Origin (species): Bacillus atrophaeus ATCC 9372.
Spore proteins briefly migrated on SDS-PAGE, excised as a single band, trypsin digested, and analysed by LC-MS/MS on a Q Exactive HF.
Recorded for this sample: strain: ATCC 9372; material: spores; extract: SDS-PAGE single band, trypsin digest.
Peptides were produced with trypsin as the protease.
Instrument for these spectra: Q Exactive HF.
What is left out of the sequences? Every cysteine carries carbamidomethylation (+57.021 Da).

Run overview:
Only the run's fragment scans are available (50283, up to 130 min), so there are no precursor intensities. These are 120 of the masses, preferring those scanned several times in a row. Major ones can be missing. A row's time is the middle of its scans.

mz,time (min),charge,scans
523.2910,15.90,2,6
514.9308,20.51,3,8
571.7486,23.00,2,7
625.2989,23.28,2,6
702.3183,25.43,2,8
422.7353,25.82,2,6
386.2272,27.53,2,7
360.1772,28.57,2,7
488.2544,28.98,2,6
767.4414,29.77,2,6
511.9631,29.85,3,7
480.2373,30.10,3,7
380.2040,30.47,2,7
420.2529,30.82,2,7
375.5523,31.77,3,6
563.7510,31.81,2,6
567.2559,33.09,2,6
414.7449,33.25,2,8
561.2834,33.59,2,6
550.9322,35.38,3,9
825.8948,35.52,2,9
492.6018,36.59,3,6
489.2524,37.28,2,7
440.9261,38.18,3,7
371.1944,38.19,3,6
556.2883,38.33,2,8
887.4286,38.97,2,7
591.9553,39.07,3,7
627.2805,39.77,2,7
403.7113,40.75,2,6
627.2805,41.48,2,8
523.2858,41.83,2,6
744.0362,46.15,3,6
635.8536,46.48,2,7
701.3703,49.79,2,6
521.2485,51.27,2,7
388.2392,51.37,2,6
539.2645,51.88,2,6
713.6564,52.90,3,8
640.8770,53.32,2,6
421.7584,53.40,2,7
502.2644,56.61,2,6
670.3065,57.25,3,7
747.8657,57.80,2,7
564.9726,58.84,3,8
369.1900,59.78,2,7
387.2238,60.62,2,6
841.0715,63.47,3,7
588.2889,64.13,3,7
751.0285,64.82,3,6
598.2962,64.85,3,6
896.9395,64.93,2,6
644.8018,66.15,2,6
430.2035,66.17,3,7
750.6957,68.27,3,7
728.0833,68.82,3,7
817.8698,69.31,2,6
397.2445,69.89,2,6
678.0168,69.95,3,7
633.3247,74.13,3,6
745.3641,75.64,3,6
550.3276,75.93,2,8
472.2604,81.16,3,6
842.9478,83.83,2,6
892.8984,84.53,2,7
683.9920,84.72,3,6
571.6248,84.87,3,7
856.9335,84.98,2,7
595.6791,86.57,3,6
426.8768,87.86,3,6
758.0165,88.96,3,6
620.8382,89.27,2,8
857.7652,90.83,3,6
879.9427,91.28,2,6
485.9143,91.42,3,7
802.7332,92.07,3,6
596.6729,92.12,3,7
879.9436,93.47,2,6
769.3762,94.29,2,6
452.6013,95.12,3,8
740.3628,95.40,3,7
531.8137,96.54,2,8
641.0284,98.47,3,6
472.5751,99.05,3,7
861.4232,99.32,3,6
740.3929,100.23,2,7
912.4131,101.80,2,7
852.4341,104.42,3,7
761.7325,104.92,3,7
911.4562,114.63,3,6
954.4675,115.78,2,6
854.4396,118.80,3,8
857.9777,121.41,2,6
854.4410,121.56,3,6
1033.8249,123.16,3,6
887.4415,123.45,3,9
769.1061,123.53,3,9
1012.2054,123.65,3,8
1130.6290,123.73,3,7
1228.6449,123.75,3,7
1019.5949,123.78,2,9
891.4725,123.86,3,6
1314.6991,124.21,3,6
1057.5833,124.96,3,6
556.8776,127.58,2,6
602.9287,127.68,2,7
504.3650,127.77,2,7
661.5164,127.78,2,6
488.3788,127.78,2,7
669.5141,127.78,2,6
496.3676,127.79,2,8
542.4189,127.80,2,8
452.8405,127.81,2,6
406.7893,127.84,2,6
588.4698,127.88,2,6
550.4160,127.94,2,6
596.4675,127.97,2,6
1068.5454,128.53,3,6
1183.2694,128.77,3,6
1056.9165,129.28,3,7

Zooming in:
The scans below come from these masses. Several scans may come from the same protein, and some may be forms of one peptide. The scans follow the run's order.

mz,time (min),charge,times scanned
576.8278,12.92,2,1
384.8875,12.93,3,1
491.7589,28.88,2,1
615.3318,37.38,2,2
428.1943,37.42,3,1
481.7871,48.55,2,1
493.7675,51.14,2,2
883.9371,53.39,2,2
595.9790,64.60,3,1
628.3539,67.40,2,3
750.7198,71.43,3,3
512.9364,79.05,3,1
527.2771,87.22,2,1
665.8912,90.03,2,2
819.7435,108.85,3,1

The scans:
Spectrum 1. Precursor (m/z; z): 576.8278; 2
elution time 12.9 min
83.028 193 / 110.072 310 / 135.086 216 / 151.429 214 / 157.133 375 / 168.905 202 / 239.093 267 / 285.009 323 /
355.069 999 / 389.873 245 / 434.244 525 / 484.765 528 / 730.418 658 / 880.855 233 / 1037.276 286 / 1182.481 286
Annotation:
730.42	y6
434.24	y7++ +H
484.77	y8++ +T
157.13	a2
110.07	imm H
First choice: AITHKEIGQR (prob. 90%)
Protein: Translation initiation factor IF-3 (infC, A0ABN3ZDV7)

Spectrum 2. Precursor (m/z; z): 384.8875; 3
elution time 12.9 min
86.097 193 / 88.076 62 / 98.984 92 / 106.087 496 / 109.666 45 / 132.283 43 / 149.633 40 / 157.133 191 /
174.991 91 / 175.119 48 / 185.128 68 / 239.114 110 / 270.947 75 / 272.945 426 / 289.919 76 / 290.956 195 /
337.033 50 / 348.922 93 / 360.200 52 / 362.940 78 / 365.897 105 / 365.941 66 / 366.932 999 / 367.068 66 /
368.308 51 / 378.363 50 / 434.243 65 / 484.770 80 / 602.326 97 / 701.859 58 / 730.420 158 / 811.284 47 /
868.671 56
The same neutral mass as scan 1, in a different charge state and at about the same time. Shared peaks include that scan's y6, y7++ and y8++.
Annotation:
175.12	y1 +R
360.20	y3 +GQ
602.33	y5 +EI
730.42	y6 +K
434.24	y7++ +H
484.77	y8++ +T
185.13	b2 +AI
157.13	a2
86.10	imm L/I
First choice: AITHKEIGQR (prob. 99%)
Protein: Translation initiation factor IF-3 (infC, A0ABN3ZDV7)

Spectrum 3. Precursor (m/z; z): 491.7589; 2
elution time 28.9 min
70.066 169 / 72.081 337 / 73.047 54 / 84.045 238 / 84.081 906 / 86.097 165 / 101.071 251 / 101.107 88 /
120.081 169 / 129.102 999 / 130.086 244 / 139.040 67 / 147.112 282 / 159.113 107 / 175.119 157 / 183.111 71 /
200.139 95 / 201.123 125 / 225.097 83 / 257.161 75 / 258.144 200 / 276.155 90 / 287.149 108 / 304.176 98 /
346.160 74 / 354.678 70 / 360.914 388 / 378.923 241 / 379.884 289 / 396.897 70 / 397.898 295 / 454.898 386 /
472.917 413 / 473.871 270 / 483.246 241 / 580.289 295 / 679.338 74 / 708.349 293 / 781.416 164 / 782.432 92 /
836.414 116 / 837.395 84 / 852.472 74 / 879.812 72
Annotation:
147.11	y1 +K
679.34	y5
304.18	b2 +FR
580.29	b4 +FE
708.35	b5 +Q
354.68	b5++
836.41	b6 +Q
129.10	y1-H2O
130.09	y1-NH3
257.16	y2-H2O
258.14	y2-NH3
287.15	b2-NH3
346.16	b5-NH3++
483.25	parent-NH3++
84.05	imm E-H2O
84.08	imm K-NH3
101.07	imm Q
101.11	imm K
120.08	imm F
First choice: FRFEQQK (prob. 95%)
Protein: Translation initiation factor IF-3 (infC, A0ABN3ZDV7)

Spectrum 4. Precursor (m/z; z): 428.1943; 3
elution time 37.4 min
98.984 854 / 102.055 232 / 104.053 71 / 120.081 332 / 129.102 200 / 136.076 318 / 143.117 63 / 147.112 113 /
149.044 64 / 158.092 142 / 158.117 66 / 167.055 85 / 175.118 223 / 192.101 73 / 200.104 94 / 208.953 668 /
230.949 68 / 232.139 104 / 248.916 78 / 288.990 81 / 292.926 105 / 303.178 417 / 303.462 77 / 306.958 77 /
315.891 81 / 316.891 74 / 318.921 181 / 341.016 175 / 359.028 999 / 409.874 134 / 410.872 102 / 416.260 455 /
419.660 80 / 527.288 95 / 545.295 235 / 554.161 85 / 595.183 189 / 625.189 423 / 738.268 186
Annotation:
175.12	y1 +R
232.14	y2 +G
303.18	y3 +A
416.26	y4 +I
545.30	y5 +E
554.16	b4
625.19	b5 +A
738.27	b6 +L
158.09	y1-NH3
527.29	y5-H2O
102.06	imm E
First choice: SRQEALEIAGR with an iron(III) ion in place of three protons (+52.911 Da) (unlocalised) (prob. 90%)
Protein: Translation initiation factor IF-3 (infC, A0ABN3ZDV7)

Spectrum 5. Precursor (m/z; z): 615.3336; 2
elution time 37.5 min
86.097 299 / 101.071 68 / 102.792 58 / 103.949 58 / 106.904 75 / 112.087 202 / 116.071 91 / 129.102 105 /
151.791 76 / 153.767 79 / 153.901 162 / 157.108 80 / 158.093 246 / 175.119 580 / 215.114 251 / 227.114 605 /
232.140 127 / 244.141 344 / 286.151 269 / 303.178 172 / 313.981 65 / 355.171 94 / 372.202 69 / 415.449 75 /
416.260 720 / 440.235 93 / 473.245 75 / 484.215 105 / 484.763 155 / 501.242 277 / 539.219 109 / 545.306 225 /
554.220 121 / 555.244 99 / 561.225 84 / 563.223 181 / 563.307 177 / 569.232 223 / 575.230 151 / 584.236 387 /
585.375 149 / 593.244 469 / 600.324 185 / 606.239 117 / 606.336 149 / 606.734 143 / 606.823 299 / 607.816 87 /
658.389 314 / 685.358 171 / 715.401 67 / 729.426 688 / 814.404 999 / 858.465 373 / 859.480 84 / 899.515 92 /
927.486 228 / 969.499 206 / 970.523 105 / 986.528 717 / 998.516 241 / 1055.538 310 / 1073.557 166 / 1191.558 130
Relative to scan 4, the neutral mass is about 52.91 Da lighter. The peaks in common include scan 4's y1, y2, y3, y4 and y5. Moved by the same mass: that scan's b4 to 501.24, b6 to 685.36.
Annotation:
175.12	y1 +R
232.14	y2 +G
303.18	y3 +A
416.26	y4 +I
545.31	y5 +E
658.39	y6 +L
729.43	y7 +A
858.47	y8 +E
986.53	y9 +Q
244.14	b2 +SR
372.20	b3 +Q
501.24	b4 +E
685.36	b6 +AL
814.40	b7 +E
927.49	b8 +I
998.52	b9 +A
1055.54	b10 +G
157.11	y1-H2O
158.09	y1-NH3
215.11	y2-NH3
286.15	y3-NH3
969.50	y9-NH3
484.76	y9-H2O++
563.31	y10-NH3++
227.11	b2-NH3
355.17	b3-NH3
484.22	b4-NH3
555.24	b5-NH3
473.25	a4
606.34	parent-H2O++
606.82	parent-NH3++
86.10	imm L/I
101.07	imm Q
112.09	imm R-NH3
First choice: SRQEALEIAGR (prob. 99%)
Protein: Translation initiation factor IF-3 (infC, A0ABN3ZDV7)

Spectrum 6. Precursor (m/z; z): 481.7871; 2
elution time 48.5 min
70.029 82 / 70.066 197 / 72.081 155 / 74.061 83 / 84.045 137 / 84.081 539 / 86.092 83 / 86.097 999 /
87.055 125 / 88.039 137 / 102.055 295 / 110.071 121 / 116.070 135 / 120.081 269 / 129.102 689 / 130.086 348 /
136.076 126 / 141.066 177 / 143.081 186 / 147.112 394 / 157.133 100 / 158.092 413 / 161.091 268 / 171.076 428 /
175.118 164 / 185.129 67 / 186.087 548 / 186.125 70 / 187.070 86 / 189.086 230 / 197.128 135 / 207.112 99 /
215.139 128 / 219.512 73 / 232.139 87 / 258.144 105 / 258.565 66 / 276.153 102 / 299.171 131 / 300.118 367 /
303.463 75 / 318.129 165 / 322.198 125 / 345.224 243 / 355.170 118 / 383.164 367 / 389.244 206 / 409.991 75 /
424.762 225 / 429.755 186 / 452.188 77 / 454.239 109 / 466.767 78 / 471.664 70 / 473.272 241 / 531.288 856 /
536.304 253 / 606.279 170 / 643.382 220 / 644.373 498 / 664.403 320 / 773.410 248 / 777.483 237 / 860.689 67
Annotation:
147.11	y1 +K
276.15	y2 +E
389.24	y3 +L
536.30	y4 +F
664.40	y5 +K
777.48	y6 +I
424.76	y7++ +A
186.09	b2 +NA
299.17	b3 +I
129.10	y1-H2O
130.09	y1-NH3
258.14	y2-H2O
87.06	a1
158.09	a2
473.27	parent-NH3++
84.05	imm E-H2O
84.08	imm K-NH3
86.10	imm L/I
102.06	imm E
120.08	imm F
First choice: NAIKFLEK (prob. 99%)
Protein: Translation initiation factor IF-3 (infC, A0ABN3ZDV7)

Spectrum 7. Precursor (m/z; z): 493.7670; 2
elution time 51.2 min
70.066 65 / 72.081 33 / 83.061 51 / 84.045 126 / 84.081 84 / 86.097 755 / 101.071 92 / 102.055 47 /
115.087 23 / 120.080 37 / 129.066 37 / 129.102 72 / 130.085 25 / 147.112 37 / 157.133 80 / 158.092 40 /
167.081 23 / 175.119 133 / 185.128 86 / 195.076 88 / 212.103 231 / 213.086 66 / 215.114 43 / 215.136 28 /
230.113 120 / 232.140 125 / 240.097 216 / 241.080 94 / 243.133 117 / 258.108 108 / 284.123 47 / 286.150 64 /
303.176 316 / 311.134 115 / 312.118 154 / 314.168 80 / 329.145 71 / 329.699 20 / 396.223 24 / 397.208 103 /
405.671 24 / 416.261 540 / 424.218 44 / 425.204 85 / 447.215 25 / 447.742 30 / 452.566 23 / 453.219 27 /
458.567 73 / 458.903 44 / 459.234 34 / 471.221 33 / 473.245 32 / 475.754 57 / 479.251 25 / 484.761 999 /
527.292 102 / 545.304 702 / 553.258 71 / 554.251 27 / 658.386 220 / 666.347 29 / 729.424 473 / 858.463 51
Against scan 5, this peptide measures about 243.13 Da lighter. Recurring here: that scan's y1, y2, y3, y4, y5, y6, y7 and y8. Moved by the same mass: that scan's b4 to 258.11 (b2 here).
Annotation:
175.12	y1 +R
232.14	y2 +G
303.18	y3 +A
416.26	y4 +I
545.30	y5 +E
658.39	y6 +L
329.70	y6++
729.42	y7 +A
858.46	y8 +E
258.11	b2 +QE
329.15	b3 +A
158.09	y1-NH3
215.11	y2-NH3
286.15	y3-NH3
527.29	y5-H2O
240.10	b2-H2O
241.08	b2-NH3
311.13	b3-H2O
312.12	b3-NH3
424.22	b4-H2O
425.20	b4-NH3
553.26	b5-H2O
666.35	b6-H2O
101.07	a1
230.11	a2
484.76	parent-H2O++
129.07	int. AG
157.13	int. AL-CO
185.13	int. AL
243.13	int. LE
314.17	int. EAL
84.05	imm E-H2O
86.10	imm L/I
102.06	imm E
First choice: QEALEIAGR (prob. 99%)
Protein: Translation initiation factor IF-3 (infC, A0ABN3ZDV7)

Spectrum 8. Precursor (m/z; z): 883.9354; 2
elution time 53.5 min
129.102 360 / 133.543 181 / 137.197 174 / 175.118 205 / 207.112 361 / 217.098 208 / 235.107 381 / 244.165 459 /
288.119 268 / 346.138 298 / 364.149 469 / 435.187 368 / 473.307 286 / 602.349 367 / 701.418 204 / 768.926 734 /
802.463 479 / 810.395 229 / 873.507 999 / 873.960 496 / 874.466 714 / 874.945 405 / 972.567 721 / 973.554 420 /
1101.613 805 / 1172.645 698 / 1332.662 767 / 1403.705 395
Annotation:
244.17	y2 +PK
473.31	y4 +TK
602.35	y5 +E
701.42	y6 +V
802.46	y7 +T
873.51	y8 +A
972.57	y9 +V
1101.61	y10 +E
1172.65	y11 +A
1403.71	y13 +AC
810.40	y15++ +SE
235.11	b2 +FS
364.15	b3 +E
435.19	b4 +A
129.10	y1-H2O
217.10	b2-H2O
346.14	b3-H2O
207.11	a2
288.12	int. SEA
First choice: FSEACAEVATVETKPK (prob. 99%)
Protein: Translation initiation factor IF-3 (infC, A0ABN3ZDV7)

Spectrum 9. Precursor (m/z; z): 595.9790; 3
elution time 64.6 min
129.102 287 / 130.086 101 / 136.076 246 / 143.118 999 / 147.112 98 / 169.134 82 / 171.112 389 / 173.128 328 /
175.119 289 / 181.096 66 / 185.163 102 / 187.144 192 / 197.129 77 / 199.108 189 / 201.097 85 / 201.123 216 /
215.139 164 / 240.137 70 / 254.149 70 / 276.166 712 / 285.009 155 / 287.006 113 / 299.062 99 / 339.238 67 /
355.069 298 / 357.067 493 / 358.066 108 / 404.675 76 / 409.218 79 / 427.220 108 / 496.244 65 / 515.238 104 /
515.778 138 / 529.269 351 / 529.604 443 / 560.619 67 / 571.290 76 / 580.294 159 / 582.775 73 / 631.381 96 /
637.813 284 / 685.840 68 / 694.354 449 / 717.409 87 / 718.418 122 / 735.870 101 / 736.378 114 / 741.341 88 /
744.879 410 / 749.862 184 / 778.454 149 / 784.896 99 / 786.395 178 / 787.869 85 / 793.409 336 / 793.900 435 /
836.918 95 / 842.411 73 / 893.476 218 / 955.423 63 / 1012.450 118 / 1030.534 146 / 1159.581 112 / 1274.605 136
Annotation:
175.12	y1 +R
631.38	y5
778.45	y6 +F
893.48	y7 +D
1030.53	y8 +H
515.78	y8++
1159.58	y9 +E
580.29	y9++
1274.61	y10 +D
637.81	y10++
694.35	y11++ +I
744.88	y12++ +T
793.41	y13++ +P
529.27	y13+++
836.92	y14++ +S
201.12	b2 +LS
749.86	b13++
571.29	y9-H2O++
685.84	y11-NH3++
735.87	y12-H2O++
784.90	y13-NH3++
741.34	b13-NH3++
173.13	a2
427.22	int. PTID
529.60	y13+++ 13C
736.38	y12-H2O++ 13C
First choice: LSPTIDEHDFNTKLR (prob. 99%)
Protein: Translation initiation factor IF-3 (infC, A0ABN3ZDV7)

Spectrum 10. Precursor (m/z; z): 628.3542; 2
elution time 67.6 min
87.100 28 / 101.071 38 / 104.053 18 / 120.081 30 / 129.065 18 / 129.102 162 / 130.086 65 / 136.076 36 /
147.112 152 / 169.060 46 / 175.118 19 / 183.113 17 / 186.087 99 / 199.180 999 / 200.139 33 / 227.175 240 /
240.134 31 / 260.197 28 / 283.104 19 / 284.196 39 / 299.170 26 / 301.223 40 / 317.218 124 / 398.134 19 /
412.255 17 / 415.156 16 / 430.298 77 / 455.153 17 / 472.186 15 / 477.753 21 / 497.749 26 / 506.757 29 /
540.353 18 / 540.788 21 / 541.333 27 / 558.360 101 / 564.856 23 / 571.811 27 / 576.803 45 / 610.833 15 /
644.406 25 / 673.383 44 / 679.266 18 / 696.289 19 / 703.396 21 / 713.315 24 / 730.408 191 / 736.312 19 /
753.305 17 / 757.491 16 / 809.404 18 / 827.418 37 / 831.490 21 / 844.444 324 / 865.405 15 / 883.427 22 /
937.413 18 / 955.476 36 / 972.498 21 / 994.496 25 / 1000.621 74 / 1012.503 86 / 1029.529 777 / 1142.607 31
Annotation:
147.11	y1 +K
260.20	y2 +I
317.22	y3 +G
430.30	y4 +L
558.36	y5 +Q
673.38	y6 +D
730.41	y7 +G
844.44	y8 +N
1029.53	y10 +GQ
1142.61	y11 +I
571.81	y11++
227.18	b2 +LI
284.20	b3 +G
412.26	b4 +Q
129.10	y1-H2O
130.09	y1-NH3
541.33	y5-NH3
827.42	y8-NH3
955.48	y9-NH3
477.75	y9-H2O++
1012.50	y10-NH3
506.76	y10-NH3++
199.18	a2
186.09	int. GQ
299.17	int. IGQ
415.16	int. QNGD
101.07	imm Q
First choice: LIGQNGDQLGIK (prob. 99%)
Protein: Translation initiation factor IF-3 (infC, A0ABN3ZDV7)

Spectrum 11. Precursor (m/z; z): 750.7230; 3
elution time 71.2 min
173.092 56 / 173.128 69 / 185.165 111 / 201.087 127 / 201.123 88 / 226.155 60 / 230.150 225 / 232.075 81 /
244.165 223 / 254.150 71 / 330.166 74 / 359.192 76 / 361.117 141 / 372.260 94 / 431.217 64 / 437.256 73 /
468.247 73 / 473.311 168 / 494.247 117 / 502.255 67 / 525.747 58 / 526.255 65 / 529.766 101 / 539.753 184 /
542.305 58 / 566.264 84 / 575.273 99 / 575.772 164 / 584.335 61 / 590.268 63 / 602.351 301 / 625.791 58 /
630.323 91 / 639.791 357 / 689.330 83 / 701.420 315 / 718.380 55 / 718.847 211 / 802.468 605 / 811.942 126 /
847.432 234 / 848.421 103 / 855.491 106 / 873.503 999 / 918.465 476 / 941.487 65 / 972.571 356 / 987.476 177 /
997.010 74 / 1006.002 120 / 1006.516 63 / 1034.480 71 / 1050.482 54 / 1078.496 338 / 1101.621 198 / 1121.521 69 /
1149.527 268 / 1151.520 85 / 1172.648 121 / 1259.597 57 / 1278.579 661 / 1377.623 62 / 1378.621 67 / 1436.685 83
Relative to scan 8, this peptide measures about 483.29 Da heavier. Shared peaks include that scan's y4, y5, y6, y7, y8, y9, y10 and y11. Moved by the same mass: scan 8's b3 to 847.43 (b7 here), b4 to 918.47 (b8 here).
Annotation:
244.17	y2 +PK
372.26	y3 +K
473.31	y4 +T
602.35	y5 +E
701.42	y6 +V
802.47	y7 +T
873.50	y8 +A
437.26	y8++
972.57	y9 +V
1101.62	y10 +E
1172.65	y11 +A
718.38	b6
847.43	b7 +E
918.47	b8 +A
1078.50	b9 +C
539.75	b9++
1149.53	b10 +A
575.27	b10++
1278.58	b11 +E
639.79	b11++
689.33	b12++ +V
226.16	y2-H2O
584.34	y5-H2O
855.49	y8-H2O
542.31	y10-H2O++
566.26	b10-H2O++
185.17	a2
173.09	int. AT
173.13	int. TV-CO
201.09	int. EA
201.12	int. TV
230.15	int. TK
232.08	int. AC
330.17	int. TVE
359.19	int. ETK
361.12	int. EAC
First choice: VLDRFSEACAEVATVETKPK (prob. 99%)
Protein: Translation initiation factor IF-3 (infC, A0ABN3ZDV7)

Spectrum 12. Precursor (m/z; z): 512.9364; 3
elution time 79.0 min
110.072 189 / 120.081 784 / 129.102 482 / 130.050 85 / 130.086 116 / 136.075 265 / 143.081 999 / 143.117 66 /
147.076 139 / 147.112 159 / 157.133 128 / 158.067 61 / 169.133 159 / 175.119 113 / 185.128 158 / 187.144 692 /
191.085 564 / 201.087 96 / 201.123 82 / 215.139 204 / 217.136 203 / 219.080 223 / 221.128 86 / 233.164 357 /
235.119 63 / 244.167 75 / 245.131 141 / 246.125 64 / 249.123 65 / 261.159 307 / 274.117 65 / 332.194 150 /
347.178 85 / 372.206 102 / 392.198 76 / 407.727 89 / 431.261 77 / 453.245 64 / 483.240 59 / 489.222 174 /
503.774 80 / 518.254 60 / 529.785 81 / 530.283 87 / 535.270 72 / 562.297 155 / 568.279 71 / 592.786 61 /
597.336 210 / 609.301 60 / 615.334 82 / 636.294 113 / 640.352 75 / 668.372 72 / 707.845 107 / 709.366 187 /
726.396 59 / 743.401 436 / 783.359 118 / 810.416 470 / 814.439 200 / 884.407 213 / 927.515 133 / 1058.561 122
Annotation:
147.08	y1 +Q
518.25	y4 +NEK
743.40	y6 +PK
372.21	y6++
814.44	y7 +A
407.73	y7++
927.52	y8 +L
1058.56	y9 +M
529.79	y9++
219.08	b2 +SM
130.05	y1-NH3
191.09	a2
392.20	int. MFL
597.34	int. PKNEK
120.08	imm F
530.28	y9++ 13C
First choice: SMFLMLAPKNEKQ (prob. 99%)
Protein: Translation initiation factor IF-3 (infC, A0ABN3ZDV7)

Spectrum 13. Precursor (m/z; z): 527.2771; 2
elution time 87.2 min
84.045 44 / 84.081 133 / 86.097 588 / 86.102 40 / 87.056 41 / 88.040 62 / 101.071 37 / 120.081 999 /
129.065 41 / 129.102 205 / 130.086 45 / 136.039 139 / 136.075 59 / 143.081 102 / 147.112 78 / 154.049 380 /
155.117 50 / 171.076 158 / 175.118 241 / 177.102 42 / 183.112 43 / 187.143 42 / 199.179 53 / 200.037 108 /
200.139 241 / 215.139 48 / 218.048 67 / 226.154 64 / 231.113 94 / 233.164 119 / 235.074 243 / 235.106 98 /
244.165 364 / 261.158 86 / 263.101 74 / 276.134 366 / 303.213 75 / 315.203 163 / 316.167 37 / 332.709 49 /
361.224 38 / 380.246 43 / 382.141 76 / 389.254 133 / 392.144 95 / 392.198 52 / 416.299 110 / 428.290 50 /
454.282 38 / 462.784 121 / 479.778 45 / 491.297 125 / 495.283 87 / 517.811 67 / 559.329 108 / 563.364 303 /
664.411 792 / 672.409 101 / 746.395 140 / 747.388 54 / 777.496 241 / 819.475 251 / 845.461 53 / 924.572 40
Annotation:
147.11	y1 +K
244.17	y2 +P
315.20	y3 +A
428.29	y4 +L
559.33	y5 +M
672.41	y6 +L
819.48	y7 +F
235.07	b2 +SM[Oxidation]
382.14	b3 +F
129.10	y1-H2O
130.09	y1-NH3
226.15	y2-H2O
171.08	b2-CH4SO
316.17	int. MLA
392.20	int. FLM
84.08	imm K-NH3
86.10	imm L/I
120.08	imm F
First choice: SM[Oxidation]FLMLAPK (prob. 99%)
Protein: Translation initiation factor IF-3 (infC, A0ABN3ZDV7)
Likely interfering peptide: AGFLTFLKR/2 at m/z 526.82, with b2 129.07, y1 175.12, b3 276.13, y2 303.21, y3 416.30, y4 563.36, y5 664.41, y6 777.50

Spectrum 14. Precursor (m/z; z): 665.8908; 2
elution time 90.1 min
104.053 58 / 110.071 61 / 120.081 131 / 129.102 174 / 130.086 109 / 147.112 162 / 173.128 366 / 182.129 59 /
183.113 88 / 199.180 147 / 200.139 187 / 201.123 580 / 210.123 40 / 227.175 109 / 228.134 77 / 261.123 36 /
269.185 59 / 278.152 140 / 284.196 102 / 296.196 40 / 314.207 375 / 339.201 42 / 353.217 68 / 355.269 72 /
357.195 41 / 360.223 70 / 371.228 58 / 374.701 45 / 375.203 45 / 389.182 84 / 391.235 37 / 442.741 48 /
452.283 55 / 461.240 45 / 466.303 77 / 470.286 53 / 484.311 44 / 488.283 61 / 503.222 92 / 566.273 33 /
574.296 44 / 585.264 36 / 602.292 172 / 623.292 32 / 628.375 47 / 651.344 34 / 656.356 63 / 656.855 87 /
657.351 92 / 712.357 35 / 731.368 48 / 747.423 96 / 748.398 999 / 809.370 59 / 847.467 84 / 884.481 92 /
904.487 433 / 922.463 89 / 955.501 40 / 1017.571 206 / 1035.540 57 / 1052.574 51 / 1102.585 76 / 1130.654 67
Annotation:
147.11	y1 +K
360.22	y3 +NV
488.28	y4 +Q
651.34	y5 +Y
748.40	y6 +P
374.70	y6++
847.47	y7 +V
904.49	y8 +G
1017.57	y9 +I
1130.65	y10 +I
201.12	b2 +SI
314.21	b3 +I
484.31	b5 +IG
129.10	y1-H2O
130.09	y1-NH3
731.37	y6-NH3
183.11	b2-H2O
296.20	b3-H2O
466.30	b5-H2O
173.13	a2
199.18	int. II-CO
227.18	int. II
261.12	int. PY
284.20	int. IIG
389.18	int. PYQ
503.22	int. PYQN
602.29	int. PYQNV
First choice: SIIIGVPYQNVK (prob. 99%)
Protein: YcjH (BATR1942_03600, A0ABM5LV24)
Likely interfering peptide: QVFAHGWLLMK/2 at m/z 665.36, with b2 228.13, y2 278.15, b3 375.20, y3 391.24, y6 747.42, y7 884.48, y9 1102.59

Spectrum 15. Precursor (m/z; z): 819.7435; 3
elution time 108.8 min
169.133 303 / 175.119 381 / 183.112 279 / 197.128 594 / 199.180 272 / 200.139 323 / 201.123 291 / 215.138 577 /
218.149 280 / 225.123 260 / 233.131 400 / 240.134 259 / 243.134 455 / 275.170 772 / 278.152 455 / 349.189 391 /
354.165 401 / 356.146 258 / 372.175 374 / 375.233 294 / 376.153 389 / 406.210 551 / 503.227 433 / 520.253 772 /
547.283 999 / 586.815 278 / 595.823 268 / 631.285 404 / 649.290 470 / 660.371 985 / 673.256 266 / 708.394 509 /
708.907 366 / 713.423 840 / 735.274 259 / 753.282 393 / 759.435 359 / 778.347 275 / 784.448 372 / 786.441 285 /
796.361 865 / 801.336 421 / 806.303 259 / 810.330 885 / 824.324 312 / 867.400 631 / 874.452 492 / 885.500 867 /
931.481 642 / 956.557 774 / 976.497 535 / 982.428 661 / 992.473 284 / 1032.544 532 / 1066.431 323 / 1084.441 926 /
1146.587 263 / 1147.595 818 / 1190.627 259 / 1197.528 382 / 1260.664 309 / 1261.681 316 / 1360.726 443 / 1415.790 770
Annotation:
713.42	y6
784.45	y7 +A
885.50	y8 +T
1032.54	y9 +F
1147.60	y10 +D
1260.66	y11 +L
1084.44	b10
1197.53	b11 +I
1066.43	b10-H2O
778.35	b14-NH3++
First choice: ETDVHTTDGQILDFTAPNLELK (prob. 90%)
Protein: YcjH (BATR1942_03600, A0ABM5LV24)

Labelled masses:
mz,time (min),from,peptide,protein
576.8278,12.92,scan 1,AITHKEIGQR,infC
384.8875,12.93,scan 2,AITHKEIGQR,infC
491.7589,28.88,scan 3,FRFEQQK,infC
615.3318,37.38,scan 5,SRQEALEIAGR,infC
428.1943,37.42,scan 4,"SRQEALEIAGR plus an iron(III) ion in place of three protons (+52.911 Da), site not determined",infC
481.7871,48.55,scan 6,NAIKFLEK,infC
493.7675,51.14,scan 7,QEALEIAGR,infC
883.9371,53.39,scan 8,FSEACAEVATVETKPK,infC
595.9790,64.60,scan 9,LSPTIDEHDFNTKLR,infC
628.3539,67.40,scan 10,LIGQNGDQLGIK,infC
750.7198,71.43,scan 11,VLDRFSEACAEVATVETKPK,infC
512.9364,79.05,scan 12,SMFLMLAPKNEKQ,infC
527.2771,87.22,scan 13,SM[Oxidation]FLMLAPK,infC
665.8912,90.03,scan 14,SIIIGVPYQNVK,YcjH (A0ABM5LV24)
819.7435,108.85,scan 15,ETDVHTTDGQILDFTAPNLELK,YcjH (A0ABM5LV24)

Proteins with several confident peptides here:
- Scans 1, 2, 3, 4, 5, 6, 7, 8, 9, 10, 11, 12 and 13: 11 peptides of Translation initiation factor IF-3 (infC, A0ABN3ZDV7). These scans cover residues 13-35, 60-66, 85-107, 121-150 and 155-167 of its 167 residues.
- Scans 14 and 15: 2 peptides of YcjH (BATR1942_03600, A0ABM5LV24). These scans cover residues 71-82 and 183-204 of its 240 residues.